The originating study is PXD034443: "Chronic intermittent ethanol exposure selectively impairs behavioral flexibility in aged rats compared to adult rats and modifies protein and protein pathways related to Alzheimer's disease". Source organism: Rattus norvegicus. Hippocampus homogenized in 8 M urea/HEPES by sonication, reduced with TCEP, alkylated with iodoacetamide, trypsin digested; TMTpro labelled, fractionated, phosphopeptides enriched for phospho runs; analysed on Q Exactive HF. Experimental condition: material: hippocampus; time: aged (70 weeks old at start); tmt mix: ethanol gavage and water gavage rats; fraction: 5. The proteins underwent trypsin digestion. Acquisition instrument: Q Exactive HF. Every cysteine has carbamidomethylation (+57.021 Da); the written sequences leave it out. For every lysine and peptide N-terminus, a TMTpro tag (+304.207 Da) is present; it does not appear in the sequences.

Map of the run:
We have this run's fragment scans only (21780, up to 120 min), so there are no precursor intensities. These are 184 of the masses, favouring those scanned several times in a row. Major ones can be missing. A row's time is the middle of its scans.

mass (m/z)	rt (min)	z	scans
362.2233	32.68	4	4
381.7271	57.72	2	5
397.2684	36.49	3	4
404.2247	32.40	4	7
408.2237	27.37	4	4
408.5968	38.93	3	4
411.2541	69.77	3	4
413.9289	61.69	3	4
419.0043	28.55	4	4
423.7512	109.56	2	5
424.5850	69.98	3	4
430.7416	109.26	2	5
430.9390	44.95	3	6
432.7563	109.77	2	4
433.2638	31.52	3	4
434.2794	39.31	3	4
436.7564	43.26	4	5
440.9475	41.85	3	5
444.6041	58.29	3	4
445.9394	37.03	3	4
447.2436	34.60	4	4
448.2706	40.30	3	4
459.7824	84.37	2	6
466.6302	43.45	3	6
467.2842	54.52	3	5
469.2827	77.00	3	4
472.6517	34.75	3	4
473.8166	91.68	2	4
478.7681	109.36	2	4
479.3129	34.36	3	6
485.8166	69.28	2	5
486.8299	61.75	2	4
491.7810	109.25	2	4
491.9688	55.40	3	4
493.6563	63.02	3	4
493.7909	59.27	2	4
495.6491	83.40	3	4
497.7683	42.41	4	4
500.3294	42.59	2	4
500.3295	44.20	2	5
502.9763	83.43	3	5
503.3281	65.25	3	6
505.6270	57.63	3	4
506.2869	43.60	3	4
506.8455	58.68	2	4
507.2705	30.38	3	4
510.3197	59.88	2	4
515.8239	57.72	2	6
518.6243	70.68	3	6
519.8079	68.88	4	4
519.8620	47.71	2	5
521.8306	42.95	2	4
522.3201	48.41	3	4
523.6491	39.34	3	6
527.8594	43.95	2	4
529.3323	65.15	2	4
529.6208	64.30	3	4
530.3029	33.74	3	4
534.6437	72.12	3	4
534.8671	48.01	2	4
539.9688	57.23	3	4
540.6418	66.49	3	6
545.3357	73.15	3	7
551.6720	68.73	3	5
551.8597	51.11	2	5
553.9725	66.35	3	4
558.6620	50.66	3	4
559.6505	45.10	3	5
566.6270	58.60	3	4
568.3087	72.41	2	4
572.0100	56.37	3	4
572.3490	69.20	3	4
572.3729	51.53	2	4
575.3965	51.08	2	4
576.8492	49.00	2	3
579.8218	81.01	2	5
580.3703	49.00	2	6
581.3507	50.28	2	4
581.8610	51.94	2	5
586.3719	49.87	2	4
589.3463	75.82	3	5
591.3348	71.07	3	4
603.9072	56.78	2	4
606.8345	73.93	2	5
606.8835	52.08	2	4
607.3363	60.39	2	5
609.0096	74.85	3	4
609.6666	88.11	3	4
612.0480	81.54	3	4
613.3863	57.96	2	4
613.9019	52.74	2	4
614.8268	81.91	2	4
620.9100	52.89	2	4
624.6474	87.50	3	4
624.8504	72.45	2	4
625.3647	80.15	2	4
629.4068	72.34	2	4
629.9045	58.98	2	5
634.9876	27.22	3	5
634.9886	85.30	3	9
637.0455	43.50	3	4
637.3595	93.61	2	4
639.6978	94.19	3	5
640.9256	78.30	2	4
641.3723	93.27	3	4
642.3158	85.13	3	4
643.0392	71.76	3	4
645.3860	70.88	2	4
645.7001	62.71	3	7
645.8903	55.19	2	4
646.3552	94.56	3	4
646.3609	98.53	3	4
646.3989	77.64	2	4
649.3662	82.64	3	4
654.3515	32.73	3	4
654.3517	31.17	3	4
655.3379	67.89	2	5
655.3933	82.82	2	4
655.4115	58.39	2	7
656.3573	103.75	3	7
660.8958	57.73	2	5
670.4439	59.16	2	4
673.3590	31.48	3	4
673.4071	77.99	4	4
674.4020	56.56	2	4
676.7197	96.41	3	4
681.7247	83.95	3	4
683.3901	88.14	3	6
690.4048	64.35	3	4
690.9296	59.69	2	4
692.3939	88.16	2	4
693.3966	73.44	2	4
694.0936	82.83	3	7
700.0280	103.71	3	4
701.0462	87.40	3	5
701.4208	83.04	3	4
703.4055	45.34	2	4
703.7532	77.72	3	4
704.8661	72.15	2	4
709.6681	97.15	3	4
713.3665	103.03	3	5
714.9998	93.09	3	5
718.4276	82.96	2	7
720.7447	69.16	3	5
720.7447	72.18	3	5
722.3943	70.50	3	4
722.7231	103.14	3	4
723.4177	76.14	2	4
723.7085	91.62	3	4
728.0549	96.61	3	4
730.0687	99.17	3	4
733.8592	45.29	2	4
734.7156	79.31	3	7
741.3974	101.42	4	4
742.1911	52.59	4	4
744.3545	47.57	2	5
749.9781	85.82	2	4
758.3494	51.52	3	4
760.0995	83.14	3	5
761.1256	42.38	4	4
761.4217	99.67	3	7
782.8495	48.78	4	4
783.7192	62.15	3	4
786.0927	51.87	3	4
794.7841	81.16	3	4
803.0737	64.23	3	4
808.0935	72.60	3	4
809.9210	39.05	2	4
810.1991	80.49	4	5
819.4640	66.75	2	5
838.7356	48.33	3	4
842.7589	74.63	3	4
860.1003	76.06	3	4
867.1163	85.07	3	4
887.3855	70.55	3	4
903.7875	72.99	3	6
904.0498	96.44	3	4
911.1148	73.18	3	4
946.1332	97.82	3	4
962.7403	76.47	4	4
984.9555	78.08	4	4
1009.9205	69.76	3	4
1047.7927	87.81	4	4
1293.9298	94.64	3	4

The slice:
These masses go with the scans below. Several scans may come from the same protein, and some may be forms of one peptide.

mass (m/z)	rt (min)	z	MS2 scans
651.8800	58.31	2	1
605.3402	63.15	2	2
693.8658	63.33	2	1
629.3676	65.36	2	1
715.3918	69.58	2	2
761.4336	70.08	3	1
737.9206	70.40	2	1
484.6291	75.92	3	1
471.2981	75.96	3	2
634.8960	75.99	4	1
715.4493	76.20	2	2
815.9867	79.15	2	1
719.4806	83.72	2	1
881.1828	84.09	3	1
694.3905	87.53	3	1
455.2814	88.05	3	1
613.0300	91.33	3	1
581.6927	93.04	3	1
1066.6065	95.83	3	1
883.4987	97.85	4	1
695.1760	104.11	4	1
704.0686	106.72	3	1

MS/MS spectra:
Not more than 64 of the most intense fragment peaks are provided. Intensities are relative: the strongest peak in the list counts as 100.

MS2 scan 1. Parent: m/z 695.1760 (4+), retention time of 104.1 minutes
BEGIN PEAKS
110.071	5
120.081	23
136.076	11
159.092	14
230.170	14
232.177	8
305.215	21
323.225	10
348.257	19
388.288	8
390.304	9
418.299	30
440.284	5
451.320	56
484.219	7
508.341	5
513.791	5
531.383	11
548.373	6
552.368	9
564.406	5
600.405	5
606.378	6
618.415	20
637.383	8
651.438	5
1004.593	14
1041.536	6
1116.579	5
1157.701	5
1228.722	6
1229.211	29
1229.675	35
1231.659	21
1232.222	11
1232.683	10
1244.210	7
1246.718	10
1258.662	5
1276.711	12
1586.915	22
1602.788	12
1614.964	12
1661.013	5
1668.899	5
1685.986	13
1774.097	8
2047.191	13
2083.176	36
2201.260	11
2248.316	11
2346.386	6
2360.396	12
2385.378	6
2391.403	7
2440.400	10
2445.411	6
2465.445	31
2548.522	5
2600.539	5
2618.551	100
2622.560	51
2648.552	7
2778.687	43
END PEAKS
Top hit: ILSISADIETIGEILKK and a sodium ion in place of a proton (+21.982 Da), position not fixed by the fragments
Confidence in the match: 90%
From: Heterogeneous nuclear ribonucleoprotein K (Hnrnpk, P61980)
Assignments:
305.22,tag ion
390.30,a1
418.30,b1
451.32,y1
531.38,b2
600.41,b3-H2O
618.42,b3
1004.59,b7
1228.72,b9-H2O
1246.72,b9
1661.01,y9
1668.90,b13
1774.10,y10
2047.19,y13
2360.40,y16

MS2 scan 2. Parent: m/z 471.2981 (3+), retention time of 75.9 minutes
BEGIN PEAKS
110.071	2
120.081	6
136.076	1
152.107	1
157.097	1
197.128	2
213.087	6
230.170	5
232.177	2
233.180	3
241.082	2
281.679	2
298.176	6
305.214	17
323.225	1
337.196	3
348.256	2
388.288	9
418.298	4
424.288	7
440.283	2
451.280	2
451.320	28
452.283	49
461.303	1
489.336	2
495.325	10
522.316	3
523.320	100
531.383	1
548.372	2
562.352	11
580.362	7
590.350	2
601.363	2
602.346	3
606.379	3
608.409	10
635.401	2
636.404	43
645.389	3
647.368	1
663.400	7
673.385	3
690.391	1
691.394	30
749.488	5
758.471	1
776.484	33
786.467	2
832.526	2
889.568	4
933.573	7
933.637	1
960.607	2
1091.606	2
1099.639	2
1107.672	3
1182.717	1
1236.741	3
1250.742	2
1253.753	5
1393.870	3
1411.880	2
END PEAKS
Top hit: FAILT[-18.0106]EK
Confidence in the match: 85%
From: Electron transfer flavoprotein-ubiquinone oxidoreductase, mitochondrial (Etfdh, Q6UPE1)
Assignments:
120.08,immonium F
197.13,int(LT[-18.0106])
213.09,int(T[-18.0106]E)
281.68,y2-H2O^2+
305.21,tag ion
424.29,a1
451.32,y1
452.28,b1
495.33,a2
523.32,b2
562.35,y2-H2O
580.36,y2
608.41,a3
636.40,b3
645.39,y3-H2O
663.40,y3
749.49,b4
758.47,y4-H2O
776.48,y4
832.53,b5
889.57,y5
960.61,y6
1411.88,precursor

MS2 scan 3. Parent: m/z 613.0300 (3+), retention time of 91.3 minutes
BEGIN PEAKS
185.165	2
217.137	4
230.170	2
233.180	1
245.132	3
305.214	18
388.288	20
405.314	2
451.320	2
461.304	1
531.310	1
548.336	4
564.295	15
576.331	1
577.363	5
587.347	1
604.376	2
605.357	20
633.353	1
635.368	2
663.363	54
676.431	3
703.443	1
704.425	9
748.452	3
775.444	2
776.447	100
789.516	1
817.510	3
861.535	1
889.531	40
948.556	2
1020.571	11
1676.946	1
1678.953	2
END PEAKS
Top hit: GSDVIIMLVGN[-17.0265]K
Confidence in the match: 75%
From: Ras-related protein Rab-6B (Rab6b, A0A0G2JT78), if the peptide is right
Assignments:
217.14,int(IM-CO)
245.13,int(IM)
305.21,tag ion
451.32,y1
531.31,y2-NH3
548.34,y2
564.30,b3
587.35,y3-H2O
605.36,y3
635.37,a4
663.36,b4
704.43,y4
748.45,a5
776.45,b5
817.51,y5
861.54,a6
889.53,b6
948.56,y6
1020.57,b7

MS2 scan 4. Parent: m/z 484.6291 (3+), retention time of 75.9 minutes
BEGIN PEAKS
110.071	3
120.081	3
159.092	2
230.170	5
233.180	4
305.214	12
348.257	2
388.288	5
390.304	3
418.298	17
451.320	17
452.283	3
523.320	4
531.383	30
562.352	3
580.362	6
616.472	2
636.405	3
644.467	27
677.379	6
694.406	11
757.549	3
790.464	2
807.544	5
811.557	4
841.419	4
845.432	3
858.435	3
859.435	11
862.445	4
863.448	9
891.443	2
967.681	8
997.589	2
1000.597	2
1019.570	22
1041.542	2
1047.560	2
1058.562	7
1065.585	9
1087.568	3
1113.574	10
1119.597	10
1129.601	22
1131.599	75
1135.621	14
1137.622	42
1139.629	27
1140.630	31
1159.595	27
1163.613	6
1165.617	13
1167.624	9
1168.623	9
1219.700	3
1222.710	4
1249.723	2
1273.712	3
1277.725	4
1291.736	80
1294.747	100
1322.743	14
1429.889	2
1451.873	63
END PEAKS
Top hit: unknown

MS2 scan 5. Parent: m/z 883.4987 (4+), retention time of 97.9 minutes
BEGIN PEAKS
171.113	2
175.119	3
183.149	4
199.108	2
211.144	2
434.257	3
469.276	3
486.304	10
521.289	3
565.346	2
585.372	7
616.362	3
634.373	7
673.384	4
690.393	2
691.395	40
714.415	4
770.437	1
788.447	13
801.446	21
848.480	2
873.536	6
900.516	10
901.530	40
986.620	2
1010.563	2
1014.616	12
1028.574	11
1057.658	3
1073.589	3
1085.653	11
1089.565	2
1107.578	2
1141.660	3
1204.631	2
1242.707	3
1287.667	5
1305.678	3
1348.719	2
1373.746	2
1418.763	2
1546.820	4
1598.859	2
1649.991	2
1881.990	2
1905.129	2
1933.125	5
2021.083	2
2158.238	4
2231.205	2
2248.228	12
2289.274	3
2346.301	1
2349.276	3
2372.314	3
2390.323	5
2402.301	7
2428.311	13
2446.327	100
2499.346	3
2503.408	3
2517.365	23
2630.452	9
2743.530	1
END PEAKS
Top hit: ESLGPLLAPTPLRPWPQMTLQVSEVPLTR
Confidence in the match: 99%
From: Protein phosphatase 1, regulatory subunit 3F (Ppp1r3f, A0A8I6AHW4)
Assignments:
171.11,int(LG)
175.12,y1
183.15,int(PL-CO)
199.11,int(PT)
211.14,int(PL)
434.26,b1
469.28,y4-NH3
486.30,y4
521.29,b2
565.35,int(PTPLR)
585.37,y5
616.36,b3-H2O
634.37,b3
673.38,b4-H2O
691.40,b4
714.42,y6
770.44,b5-H2O
788.45,b5
801.45,y7
873.54,a6
900.52,y8
901.53,b6
986.62,a7
1010.56,y9-H2O
1014.62,b7
1028.57,y9
1057.66,a8
1085.65,b8
1141.66,y10
1242.71,y11
1373.75,y12
1598.86,y14
1649.99,b13
1881.99,y16
1905.13,a15
1933.13,b15
2158.24,b17
2231.21,y19-NH3
2248.23,y19
2289.27,b18
2349.28,y20
2372.31,b19-H2O
2390.32,b19
2428.31,y21-H2O
2446.33,y21
2499.35,y22-H2O
2503.41,b20
2517.37,y22
2630.45,y23
2743.53,y24

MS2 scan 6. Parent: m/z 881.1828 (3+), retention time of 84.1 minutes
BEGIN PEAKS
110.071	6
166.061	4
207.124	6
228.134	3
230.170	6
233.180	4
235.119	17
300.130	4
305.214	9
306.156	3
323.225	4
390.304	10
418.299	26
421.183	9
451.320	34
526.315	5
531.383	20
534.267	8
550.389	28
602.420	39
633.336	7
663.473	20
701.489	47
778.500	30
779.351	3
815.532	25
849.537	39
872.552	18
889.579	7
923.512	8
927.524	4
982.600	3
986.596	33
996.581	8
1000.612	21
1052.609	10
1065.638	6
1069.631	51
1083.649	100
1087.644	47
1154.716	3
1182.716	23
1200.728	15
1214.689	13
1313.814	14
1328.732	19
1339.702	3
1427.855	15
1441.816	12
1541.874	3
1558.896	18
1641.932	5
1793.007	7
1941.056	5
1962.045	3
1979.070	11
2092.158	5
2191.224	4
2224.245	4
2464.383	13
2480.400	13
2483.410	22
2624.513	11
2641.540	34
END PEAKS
Top hit: ILAVNGQSIINMPHADIVK
Confidence in the match: 99%
From: Membrane-associated guanylate kinase, WW and PDZ domain-containing protein 2 (Magi2, O88382)
Assignments:
110.07,immonium H
207.12,int(PH-CO)
228.13,int(IN)
235.12,int(PH)
300.13,int(NGQ)
305.21,tag ion
306.16,int(PHA)
390.30,a1
418.30,b1
421.18,int(PHAD)
451.32,y1
531.38,b2
534.27,int(PHADI)
550.39,y2
602.42,b3
633.34,int(PHADIV)
663.47,y3
701.49,b4
778.50,y4
815.53,b5
849.54,y5
872.55,b6
923.51,b15-H2O^2+
982.60,b7-H2O
986.60,y6
1000.61,b7
1065.64,y7-H2O
1069.63,b8-H2O
1083.65,y7
1087.64,b8
1182.72,b9-H2O
1200.73,b9
1214.69,y8
1313.81,b10
1328.73,y9
1427.86,b11
1441.82,y10
1541.87,b12-NH3
1558.90,b12
1641.93,y12
1793.01,b14
1941.06,y15
1962.05,b16-NH3
1979.07,b16
2092.16,b17
2191.22,b18
2224.25,y18
2641.54,precursor

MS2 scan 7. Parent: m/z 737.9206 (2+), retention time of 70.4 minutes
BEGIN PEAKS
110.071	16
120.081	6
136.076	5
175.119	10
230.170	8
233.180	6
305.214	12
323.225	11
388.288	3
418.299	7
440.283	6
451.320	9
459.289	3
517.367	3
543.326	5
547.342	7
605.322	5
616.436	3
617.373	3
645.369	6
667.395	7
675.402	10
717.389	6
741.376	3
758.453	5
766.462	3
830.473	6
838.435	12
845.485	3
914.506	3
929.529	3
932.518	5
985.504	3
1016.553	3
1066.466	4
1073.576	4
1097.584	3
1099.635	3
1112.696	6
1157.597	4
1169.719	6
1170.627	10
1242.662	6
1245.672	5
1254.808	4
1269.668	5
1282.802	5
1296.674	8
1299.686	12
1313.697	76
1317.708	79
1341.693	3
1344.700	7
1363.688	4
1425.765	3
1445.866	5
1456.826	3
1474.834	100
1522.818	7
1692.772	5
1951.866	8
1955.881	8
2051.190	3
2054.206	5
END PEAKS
Top hit: PGWLSSPTLGR
Confidence in the match: 90%
From: E3 ubiquitin-protein ligase RNF123 (Rnf123, D3ZXK7)
Assignments:
175.12,y1
305.21,tag ion
459.29,b2
543.33,y5
617.37,a3
645.37,b3
717.39,y7
758.45,b4
830.47,y8
845.49,b5
914.51,b6-H2O
932.52,b6
1016.55,y9
1073.58,y10
1474.83,precursor

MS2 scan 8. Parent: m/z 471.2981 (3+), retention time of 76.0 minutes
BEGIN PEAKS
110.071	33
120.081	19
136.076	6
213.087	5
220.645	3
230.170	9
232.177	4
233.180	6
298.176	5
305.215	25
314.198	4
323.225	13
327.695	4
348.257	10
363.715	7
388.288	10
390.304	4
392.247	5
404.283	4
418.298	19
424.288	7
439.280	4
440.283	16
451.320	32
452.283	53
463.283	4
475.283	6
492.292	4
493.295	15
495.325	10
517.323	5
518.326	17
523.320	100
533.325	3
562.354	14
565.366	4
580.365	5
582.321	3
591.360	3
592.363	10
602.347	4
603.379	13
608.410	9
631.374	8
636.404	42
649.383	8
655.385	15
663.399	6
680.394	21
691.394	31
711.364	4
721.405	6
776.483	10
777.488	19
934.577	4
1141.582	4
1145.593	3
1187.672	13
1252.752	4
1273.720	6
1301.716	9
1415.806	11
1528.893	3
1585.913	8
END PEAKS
The same precursor as scan 2 and at about the same time. Shared peaks include scan 2's b1, b2, b3, y1, y2, y3 and y4.
Top hit: FAILT[-18.0106]EK
Confidence in the match: 85%
From: Electron transfer flavoprotein-ubiquinone oxidoreductase, mitochondrial (Etfdh, Q6UPE1)
Assignments:
120.08,immonium F
305.22,tag ion
424.29,a1
451.32,y1
452.28,b1
495.33,a2
523.32,b2
562.35,y2-H2O
580.37,y2
608.41,a3
636.40,b3
663.40,y3
776.48,y4

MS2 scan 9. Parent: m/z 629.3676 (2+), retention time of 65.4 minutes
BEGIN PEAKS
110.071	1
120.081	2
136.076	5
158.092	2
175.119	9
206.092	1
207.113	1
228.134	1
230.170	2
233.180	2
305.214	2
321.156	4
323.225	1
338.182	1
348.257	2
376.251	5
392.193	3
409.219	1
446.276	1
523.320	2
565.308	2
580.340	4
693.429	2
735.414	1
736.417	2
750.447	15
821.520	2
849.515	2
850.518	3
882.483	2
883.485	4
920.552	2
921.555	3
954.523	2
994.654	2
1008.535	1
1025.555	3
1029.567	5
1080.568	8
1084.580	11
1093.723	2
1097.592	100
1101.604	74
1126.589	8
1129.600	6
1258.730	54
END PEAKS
Top hit: AFGLGVAYR
Confidence in the match: 99%
From: Fibronectin type III and SPRY domain-containing protein 1 (Fsd1, A0A9K3Y875)
Assignments:
120.08,immonium F
136.08,immonium Y
158.09,y1-NH3
175.12,y1
305.21,tag ion
321.16,y2-NH3
338.18,y2
348.26,a1
376.25,b1
392.19,y3-NH3
409.22,y3
523.32,b2
565.31,y5
580.34,b3
693.43,b4
735.41,y7
750.45,b5
821.52,a6
849.52,b6
882.48,y8
920.55,b7

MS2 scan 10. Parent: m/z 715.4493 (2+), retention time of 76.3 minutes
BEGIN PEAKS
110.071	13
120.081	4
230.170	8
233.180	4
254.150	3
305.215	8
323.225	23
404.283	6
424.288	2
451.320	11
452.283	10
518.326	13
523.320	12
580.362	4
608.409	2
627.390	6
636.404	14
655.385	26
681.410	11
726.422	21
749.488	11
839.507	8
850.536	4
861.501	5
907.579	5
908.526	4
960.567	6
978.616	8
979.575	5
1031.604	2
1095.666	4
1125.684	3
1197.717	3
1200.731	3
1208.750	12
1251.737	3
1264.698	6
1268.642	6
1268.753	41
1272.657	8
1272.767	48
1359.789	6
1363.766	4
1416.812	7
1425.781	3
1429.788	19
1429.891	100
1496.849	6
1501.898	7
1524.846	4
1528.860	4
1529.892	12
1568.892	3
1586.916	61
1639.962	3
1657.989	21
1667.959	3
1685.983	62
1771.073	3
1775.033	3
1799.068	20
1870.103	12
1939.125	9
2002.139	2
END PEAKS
Relative to scan 2, the neutral mass is about 18.01 Da heavier. Shared peaks include that scan's b1, b2, b3, b4, y1 and y2. Shifted by that mass: scan 2's b5 to 850.54, y3 to 681.41, y5 to 907.58, y6 to 978.62.
Top hit: FAILTEK
Confidence in the match: 90%
From: Electron transfer flavoprotein-ubiquinone oxidoreductase, mitochondrial (Etfdh, Q6UPE1)
Assignments:
120.08,immonium F
305.22,tag ion
424.29,a1
451.32,y1
452.28,b1
523.32,b2
580.36,y2
608.41,a3
636.40,b3
681.41,y3
749.49,b4
850.54,b5
907.58,y5
978.62,y6
979.58,b6
1429.89,precursor

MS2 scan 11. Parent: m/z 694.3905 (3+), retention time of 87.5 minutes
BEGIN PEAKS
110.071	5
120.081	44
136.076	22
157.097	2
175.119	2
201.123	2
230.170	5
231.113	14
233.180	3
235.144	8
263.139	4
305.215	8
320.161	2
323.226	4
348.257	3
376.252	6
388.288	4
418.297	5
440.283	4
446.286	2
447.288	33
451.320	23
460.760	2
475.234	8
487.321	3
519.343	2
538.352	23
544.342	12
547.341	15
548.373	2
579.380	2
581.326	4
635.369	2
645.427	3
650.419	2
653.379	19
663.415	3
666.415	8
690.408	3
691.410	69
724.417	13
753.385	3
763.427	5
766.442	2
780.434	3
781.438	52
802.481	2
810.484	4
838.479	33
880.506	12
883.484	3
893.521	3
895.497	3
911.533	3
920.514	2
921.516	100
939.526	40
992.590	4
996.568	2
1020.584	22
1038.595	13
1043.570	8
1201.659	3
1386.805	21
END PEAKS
Top hit: AAPFFTVYVGADSK
Confidence in the match: 99%
From: endothelin-converting enzyme 1 (Ece2, A0A8I6ATJ1)
Assignments:
120.08,immonium F
136.08,immonium Y
157.10,int(VG)
201.12,int(TV)
235.14,int(VY-CO)
263.14,int(VY)
305.22,tag ion
320.16,int(YVG)
348.26,a1
376.25,b1
447.29,b2
451.32,y1
538.35,y2
544.34,b3
635.37,y3-H2O
653.38,y3
663.42,a4
691.41,b4
724.42,y4
763.43,y5-H2O
781.44,y5
810.48,a5
838.48,b5
880.51,y6
911.53,a6
921.52,b6-H2O
939.53,b6
1020.58,b7-H2O
1038.60,b7
1043.57,y7
1201.66,b8

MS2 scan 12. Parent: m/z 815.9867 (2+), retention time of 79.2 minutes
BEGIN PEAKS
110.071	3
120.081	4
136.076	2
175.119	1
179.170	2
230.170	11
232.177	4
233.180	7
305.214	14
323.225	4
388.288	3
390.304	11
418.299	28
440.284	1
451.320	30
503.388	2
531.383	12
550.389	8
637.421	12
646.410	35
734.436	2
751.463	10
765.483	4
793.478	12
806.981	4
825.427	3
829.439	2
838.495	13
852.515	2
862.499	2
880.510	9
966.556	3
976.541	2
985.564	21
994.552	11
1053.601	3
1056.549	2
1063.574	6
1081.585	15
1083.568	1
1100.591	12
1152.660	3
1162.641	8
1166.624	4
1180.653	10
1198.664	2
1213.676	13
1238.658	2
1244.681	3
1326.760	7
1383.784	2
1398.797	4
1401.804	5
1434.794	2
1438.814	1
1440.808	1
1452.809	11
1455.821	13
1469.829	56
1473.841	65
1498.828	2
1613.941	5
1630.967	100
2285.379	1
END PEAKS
Top hit: LLDFSNSVK
Confidence in the match: 99%
From: Plastin-3 (Pls3, F1LPK7)
Assignments:
120.08,immonium F
305.21,tag ion
390.30,a1
418.30,b1
451.32,y1
503.39,a2
531.38,b2
550.39,y2
637.42,y3
646.41,b3
734.44,y4-NH3
751.46,y4
765.48,a4
793.48,b4
806.98,precursor-H2O^2+
838.50,y5
852.52,a5
862.50,b5-H2O
880.51,b5
966.56,a6
976.54,b6-H2O
985.56,y6
994.55,b6
1063.57,b7-H2O
1081.59,b7
1083.57,y7-NH3
1100.59,y7
1152.66,a8
1162.64,b8-H2O
1180.65,b8
1213.68,y8
1630.97,precursor

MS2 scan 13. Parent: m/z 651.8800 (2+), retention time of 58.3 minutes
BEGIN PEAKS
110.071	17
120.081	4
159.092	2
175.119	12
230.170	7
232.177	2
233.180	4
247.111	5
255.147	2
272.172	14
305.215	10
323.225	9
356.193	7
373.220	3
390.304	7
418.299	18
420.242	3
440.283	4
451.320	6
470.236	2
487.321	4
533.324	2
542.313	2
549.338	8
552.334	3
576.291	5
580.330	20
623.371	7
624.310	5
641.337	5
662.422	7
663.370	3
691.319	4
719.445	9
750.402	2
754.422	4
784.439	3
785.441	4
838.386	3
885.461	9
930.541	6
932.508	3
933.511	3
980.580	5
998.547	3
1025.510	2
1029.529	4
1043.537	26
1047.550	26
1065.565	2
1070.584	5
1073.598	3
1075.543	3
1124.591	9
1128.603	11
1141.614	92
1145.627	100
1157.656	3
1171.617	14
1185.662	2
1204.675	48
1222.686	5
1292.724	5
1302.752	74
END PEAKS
Top hit: LMLGPNPTR
Confidence in the match: 90%
From: Friend virus susceptibility 1 (Fv1, F1LMA5)
Assignments:
175.12,y1
305.22,tag ion
356.19,y3-NH3
373.22,y3
390.30,a1
418.30,b1
470.24,y4-NH3
549.34,b2
624.31,y6-NH3
641.34,y6
662.42,b3
719.45,b4
754.42,y7
885.46,y8
930.54,b6
1302.75,precursor

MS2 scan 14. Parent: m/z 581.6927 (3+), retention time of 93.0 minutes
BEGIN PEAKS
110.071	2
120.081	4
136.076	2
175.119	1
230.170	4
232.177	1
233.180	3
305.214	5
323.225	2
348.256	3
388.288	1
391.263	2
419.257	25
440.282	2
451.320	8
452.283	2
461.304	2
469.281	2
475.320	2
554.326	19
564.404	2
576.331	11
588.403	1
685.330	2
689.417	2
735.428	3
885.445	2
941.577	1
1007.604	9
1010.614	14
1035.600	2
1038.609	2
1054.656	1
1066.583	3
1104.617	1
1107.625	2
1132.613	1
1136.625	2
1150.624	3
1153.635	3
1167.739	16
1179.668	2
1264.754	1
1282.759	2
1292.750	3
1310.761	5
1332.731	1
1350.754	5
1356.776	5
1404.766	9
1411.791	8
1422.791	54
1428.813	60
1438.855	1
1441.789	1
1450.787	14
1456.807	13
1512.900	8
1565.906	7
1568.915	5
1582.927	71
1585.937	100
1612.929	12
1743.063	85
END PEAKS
Top hit: none found

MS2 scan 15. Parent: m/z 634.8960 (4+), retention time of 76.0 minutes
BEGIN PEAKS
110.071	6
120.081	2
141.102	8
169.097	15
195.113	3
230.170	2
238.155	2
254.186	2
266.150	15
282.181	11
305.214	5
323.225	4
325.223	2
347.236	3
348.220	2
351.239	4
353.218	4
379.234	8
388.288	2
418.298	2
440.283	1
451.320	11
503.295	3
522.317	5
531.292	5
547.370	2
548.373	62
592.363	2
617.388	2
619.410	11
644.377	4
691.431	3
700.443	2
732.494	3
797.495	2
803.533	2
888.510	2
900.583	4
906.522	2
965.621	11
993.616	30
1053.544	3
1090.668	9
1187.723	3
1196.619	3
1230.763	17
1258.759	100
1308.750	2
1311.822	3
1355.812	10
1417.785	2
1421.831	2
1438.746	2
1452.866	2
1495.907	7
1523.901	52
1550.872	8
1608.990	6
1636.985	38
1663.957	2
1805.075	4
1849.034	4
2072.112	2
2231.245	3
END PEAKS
Top hit: RAPAPPVPPAPPALPALAPK
Confidence in the match: 99%
From: EH domain binding protein 1 (Ehbp1, F1LVX2)
Assignments:
141.10,int(AP-CO)
169.10,int(AP)
195.11,int(PP)
266.15,int(PAP)
282.18,int(PAL)
305.21,tag ion
353.22,int(ALPA)
379.23,int(PPAL)
451.32,y1
531.29,int(PPAPPA)
548.37,y2
619.41,y3
700.44,b4
732.49,y4
797.50,b5
803.53,y5
900.58,y6
965.62,a7
993.62,b7
1090.67,b8
1187.72,b9
1230.76,a10
1258.76,b10
1355.81,b11
1452.87,b12
1495.91,a13
1523.90,b13
1608.99,a14
1636.99,b14
1805.08,b16

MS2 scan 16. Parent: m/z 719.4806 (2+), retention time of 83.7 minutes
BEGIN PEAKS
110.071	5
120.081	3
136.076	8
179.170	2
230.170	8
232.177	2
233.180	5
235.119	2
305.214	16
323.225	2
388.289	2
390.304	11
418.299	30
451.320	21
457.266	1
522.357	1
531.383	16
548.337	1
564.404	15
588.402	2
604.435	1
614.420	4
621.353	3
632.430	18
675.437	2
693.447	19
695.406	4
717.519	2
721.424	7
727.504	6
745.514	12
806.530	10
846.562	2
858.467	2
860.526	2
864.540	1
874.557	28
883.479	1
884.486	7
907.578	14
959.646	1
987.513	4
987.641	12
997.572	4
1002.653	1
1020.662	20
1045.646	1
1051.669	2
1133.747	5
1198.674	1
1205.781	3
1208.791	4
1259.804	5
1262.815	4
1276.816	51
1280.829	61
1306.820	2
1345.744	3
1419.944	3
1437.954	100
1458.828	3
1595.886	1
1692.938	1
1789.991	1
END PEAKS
Top hit: ILTIEIK
Confidence in the match: 99%
From: DnaJ (Hsp40) homolog, subfamily B, member 4 (Dnajb4, A0A9K3Y755)
Assignments:
305.21,tag ion
390.30,a1
418.30,b1
451.32,y1
457.27,int(LTIE)
531.38,b2
564.40,y2
604.44,a3
614.42,b3-H2O
632.43,b3
675.44,y3-H2O
693.45,y3
717.52,a4
727.50,b4-H2O
745.51,b4
806.53,y4
846.56,a5
874.56,b5
907.58,y5
959.65,a6
987.64,b6
1002.65,y6-H2O
1020.66,y6
1437.95,precursor

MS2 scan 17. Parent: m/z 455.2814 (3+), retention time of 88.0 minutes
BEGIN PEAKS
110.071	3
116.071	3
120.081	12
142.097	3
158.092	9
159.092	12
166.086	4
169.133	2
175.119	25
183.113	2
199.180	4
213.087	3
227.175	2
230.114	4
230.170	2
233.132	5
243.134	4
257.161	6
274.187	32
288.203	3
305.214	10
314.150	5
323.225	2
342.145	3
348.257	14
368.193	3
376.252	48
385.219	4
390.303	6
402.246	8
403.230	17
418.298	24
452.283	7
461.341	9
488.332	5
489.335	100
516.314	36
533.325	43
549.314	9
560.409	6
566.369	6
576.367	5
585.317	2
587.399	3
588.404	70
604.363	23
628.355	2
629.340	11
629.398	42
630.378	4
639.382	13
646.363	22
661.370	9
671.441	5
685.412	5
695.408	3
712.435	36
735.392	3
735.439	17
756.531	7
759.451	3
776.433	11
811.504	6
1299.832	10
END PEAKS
Top hit: ALVM[+15.9949]LLEVR
Confidence in the match: 99%
From: Transportin 2 (Tnpo2, D3ZER6)
Assignments:
158.09,y1-NH3
175.12,y1
199.18,int(LL-CO)
227.18,int(LL)
243.13,int(LE)
257.16,y2-NH3
274.19,y2
305.21,tag ion
348.26,a1
376.25,b1
385.22,y3-H2O
403.23,y3
461.34,a2
489.34,b2
516.31,y4
560.41,a3
588.40,b3
629.40,y5
671.44,b4-CH4SO
712.44,y6-CH4SO
735.44,b4
776.43,y6
811.50,y7-CH4SO

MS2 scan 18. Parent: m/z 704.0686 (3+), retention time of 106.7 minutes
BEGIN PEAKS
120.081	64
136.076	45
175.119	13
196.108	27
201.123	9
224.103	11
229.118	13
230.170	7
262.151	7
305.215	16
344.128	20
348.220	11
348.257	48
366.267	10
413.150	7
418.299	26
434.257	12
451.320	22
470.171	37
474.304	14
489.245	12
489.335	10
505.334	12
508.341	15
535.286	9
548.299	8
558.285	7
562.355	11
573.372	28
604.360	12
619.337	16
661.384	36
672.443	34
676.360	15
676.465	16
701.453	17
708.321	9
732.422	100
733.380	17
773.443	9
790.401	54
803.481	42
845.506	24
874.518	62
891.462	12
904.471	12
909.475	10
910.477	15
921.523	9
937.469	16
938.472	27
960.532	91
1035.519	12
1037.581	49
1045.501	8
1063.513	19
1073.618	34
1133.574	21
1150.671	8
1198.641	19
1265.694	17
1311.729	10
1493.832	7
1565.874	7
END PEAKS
Top hit: LADGAIDLYAMVVVLSR
Confidence in the match: 99%
From: Very long-chain specific acyl-CoA dehydrogenase, mitochondrial (Acadvl, P45953)
Assignments:
136.08,immonium Y
175.12,y1
201.12,int(LS)
229.12,int(ID)
262.15,y2
305.22,tag ion
418.30,b1
474.30,y4
489.34,b2
573.37,y5
604.36,b3
661.38,b4
672.44,y6
732.42,b5
803.48,y7
845.51,b6
874.52,y8
960.53,b7
1037.58,y9
1073.62,b8
1150.67,y10
1265.69,y11

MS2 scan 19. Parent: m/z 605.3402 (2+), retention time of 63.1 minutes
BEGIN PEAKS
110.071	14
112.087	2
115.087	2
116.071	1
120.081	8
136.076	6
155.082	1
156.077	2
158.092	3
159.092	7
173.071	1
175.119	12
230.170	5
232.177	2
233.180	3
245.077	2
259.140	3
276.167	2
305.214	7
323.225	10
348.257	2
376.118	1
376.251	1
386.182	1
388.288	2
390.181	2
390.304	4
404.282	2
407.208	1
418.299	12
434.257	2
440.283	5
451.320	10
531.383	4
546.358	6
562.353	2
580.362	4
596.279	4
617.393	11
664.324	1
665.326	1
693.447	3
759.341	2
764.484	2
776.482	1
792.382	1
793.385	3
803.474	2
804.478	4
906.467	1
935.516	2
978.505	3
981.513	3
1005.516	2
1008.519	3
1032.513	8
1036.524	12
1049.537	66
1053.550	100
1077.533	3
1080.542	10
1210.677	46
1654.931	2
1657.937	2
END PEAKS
Top hit: LQAWMTR
Confidence in the match: 90%
From: Sorting nexin 9 (Snx9, A0A8I6A3C7)
Assignments:
112.09,immonium R-NH3
158.09,y1-NH3
159.09,immonium W
175.12,y1
259.14,y2-NH3
276.17,y2
305.21,tag ion
390.18,y3-NH3
390.30,a1
407.21,y3
418.30,b1
546.36,b2
617.39,b3
664.32,y5
792.38,y6
803.47,b4

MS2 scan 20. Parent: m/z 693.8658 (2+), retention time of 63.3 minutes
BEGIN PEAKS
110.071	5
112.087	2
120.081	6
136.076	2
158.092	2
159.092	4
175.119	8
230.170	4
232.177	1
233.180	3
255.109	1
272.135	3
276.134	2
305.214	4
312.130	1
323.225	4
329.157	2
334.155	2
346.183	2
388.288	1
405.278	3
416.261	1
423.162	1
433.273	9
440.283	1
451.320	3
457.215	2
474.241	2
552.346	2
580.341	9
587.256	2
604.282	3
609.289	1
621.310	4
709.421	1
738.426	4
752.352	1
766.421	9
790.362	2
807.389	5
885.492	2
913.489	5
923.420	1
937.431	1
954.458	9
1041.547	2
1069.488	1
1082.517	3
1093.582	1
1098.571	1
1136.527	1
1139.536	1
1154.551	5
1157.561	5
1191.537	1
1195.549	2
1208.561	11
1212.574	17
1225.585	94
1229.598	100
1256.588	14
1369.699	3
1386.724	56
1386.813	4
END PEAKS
Top hit: QFWFQGNR
Confidence in the match: 99%
From: Alpha-ketoglutarate-dependent dioxygenase FTO (Fto, Q2A121)
Assignments:
112.09,immonium R-NH3
120.08,immonium F
158.09,y1-NH3
159.09,immonium W
175.12,y1
272.14,y2-NH3
305.21,tag ion
329.16,y3-NH3
346.18,y3
405.28,a1
433.27,b1
457.22,y4-NH3
474.24,y4
552.35,a2
580.34,b2
604.28,y5-NH3
621.31,y5
738.43,a3
766.42,b3
790.36,y6-NH3
807.39,y6
885.49,a4
913.49,b4
937.43,y7-NH3
954.46,y7
1041.55,b5
1098.57,b6
1386.72,precursor

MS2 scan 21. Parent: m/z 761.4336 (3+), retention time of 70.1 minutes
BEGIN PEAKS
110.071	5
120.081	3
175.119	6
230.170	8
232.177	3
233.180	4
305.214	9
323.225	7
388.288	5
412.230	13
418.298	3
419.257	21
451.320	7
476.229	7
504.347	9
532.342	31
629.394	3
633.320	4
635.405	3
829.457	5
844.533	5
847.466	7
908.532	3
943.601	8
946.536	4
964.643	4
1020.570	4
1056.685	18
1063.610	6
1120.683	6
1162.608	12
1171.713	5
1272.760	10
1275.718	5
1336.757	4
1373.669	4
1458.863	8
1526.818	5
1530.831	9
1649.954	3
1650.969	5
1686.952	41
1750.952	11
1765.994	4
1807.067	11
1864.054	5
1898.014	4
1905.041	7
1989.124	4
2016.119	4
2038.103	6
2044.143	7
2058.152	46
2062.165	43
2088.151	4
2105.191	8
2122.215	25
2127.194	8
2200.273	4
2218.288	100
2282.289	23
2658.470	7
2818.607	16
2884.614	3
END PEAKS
Top hit: NIPMSVTDIVKPGM[+15.9949]R
Confidence in the match: 99%
From: DnaJ (Hsp40) homolog, subfamily B, member 4 (Dnajb4, A0A9K3Y755)
Assignments:
175.12,y1
305.21,tag ion
412.23,y4-CH4SO
419.26,b1
476.23,y4
504.35,a2
532.34,b2
629.39,b3
829.46,b5-H2O
844.53,y5-CH4SO
847.47,b5
908.53,y5
943.60,y6-CH4SO
946.54,b6
1056.69,y7-CH4SO
1120.68,y7
1162.61,b8
1171.71,y8-CH4SO
1272.76,y9-CH4SO
1336.76,y9
1458.86,y11-CH4SO
1686.95,y13-CH4SO
1750.95,y13
1807.07,b11
2282.29,precursor

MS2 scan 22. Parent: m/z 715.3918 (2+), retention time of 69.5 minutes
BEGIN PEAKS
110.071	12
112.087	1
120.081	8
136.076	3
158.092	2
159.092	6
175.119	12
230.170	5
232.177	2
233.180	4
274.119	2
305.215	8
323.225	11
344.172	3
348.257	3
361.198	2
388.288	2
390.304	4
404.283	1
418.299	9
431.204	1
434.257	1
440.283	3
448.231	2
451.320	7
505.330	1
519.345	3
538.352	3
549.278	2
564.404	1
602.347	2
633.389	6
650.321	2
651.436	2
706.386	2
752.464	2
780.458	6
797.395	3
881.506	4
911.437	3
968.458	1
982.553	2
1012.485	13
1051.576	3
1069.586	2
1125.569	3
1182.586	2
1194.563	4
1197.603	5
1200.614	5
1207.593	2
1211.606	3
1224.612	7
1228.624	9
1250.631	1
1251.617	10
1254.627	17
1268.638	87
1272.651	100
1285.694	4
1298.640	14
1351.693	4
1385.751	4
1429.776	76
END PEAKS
Top hit: ITNFTTSWR
Confidence in the match: 99%
From: EH domain binding protein 1 (Ehbp1, F1LVX2)
Assignments:
112.09,immonium R-NH3
120.08,immonium F
158.09,y1-NH3
159.09,immonium W
175.12,y1
305.22,tag ion
344.17,y2-NH3
361.20,y2
390.30,a1
418.30,b1
431.20,y3-NH3
448.23,y3
519.35,b2
549.28,y4
633.39,b3
650.32,y5
706.39,precursor-H2O^2+
752.46,a4
780.46,b4
797.40,y6
881.51,b5
911.44,y7
982.55,b6
1012.49,y8
1051.58,b7-H2O
1069.59,b7
1429.78,precursor

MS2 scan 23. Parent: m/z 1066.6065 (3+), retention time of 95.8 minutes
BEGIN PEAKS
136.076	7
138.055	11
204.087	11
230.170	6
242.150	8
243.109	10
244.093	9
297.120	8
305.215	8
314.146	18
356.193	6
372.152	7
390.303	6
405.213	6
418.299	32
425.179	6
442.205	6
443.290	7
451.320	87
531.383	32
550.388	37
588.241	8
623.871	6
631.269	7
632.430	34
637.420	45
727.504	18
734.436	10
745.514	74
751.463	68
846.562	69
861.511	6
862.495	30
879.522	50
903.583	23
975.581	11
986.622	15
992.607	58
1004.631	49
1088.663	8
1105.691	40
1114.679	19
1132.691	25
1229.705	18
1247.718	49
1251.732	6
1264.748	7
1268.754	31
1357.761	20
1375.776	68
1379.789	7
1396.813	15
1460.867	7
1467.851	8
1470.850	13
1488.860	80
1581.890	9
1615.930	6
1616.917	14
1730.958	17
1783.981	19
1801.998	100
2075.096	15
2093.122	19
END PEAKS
Top hit: IITITGTQDQIQNAQYLLQNSVK
Confidence in the match: 99%
From: Heterogeneous nuclear ribonucleoprotein K (Hnrnpk, P61980)
Assignments:
136.08,immonium Y
242.15,int(QI)
243.11,int(QN)
244.09,int(QD)
305.22,tag ion
314.15,int(QNA)
356.19,int(IQN)
372.15,int(QDQ)
390.30,a1
405.21,int(QYL)
418.30,b1
442.21,int(QNAQ)
451.32,y1
531.38,b2
550.39,y2
632.43,b3
637.42,y3
727.50,b4-H2O
745.51,b4
751.46,y4
846.56,b5
861.51,y5-H2O
862.50,y5-NH3
879.52,y5
903.58,b6
975.58,y6-NH3
986.62,b7-H2O
992.61,y6
1004.63,b7
1088.66,y7-NH3
1105.69,y7
1114.68,b8-H2O
1132.69,b8
1229.71,b9-H2O
1247.72,b9
1251.73,y8-NH3
1268.75,y8
1357.76,b10-H2O
1375.78,b10
1379.79,y9-NH3
1396.81,y9
1460.87,a11
1467.85,y10
1470.85,b11-H2O
1488.86,b11
1581.89,y11
1616.92,b12
1730.96,b13
1783.98,b14-H2O
1802.00,b14
2075.10,b16-H2O
2093.12,b16

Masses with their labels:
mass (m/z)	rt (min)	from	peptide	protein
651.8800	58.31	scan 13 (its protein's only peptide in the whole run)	LMLGPNPTR	Fv1 (rests on one peptide)
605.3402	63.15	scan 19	LQAWMTR	Snx9
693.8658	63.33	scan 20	QFWFQGNR	Fto
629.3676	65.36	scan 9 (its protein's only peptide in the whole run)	AFGLGVAYR	Fsd1 (rests on one peptide)
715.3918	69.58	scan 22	ITNFTTSWR	Ehbp1
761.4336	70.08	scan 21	NIPMSVTDIVKPGM[+15.9949]R	Dnajb4
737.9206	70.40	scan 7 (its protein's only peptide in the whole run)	PGWLSSPTLGR	Rnf123 (rests on one peptide)
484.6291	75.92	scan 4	no label	-
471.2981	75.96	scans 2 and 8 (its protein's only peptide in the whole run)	FAILT[-18.0106]EK	Etfdh (rests on one peptide)
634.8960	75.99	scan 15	RAPAPPVPPAPPALPALAPK	Ehbp1
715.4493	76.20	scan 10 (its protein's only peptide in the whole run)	FAILTEK	Etfdh (rests on one peptide)
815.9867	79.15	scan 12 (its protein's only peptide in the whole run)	LLDFSNSVK	Pls3 (rests on one peptide)
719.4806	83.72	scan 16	ILTIEIK	Dnajb4
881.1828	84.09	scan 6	ILAVNGQSIINMPHADIVK	Magi2
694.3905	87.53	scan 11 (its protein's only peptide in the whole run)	AAPFFTVYVGADSK	Ece2 (rests on one peptide)
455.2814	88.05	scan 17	ALVM[+15.9949]LLEVR	Tnpo2
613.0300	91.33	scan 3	GSDVIIMLVGN[-17.0265]K (uncertain)	Rab6b, if the peptide is right
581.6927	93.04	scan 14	no label	-
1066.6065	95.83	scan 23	IITITGTQDQIQNAQYLLQNSVK	Hnrnpk
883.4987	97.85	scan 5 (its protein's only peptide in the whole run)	ESLGPLLAPTPLRPWPQMTLQVSEVPLTR	Ppp1r3f (rests on one peptide)
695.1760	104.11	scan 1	ILSISADIETIGEILKK plus a sodium ion in place of a proton (+21.982 Da), site not determined	Hnrnpk
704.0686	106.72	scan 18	LADGAIDLYAMVVVLSR	Acadvl

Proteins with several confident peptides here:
- Scans 1 and 23: 2 peptides of Heterogeneous nuclear ribonucleoprotein K (Hnrnpk, P61980). These scans cover residues 87-103 and 434-456 of its 463 residues.
- Scans 15 and 22: 2 peptides of EH domain binding protein 1 (Ehbp1, F1LVX2). These scans cover residues 398-417 and 470-478 of its 1227 residues.
- Scans 16 and 21: 2 peptides of DnaJ (Hsp40) homolog, subfamily B, member 4 (Dnajb4, A0A9K3Y755). These scans cover residues 199-205 and 276-290 of its 337 residues.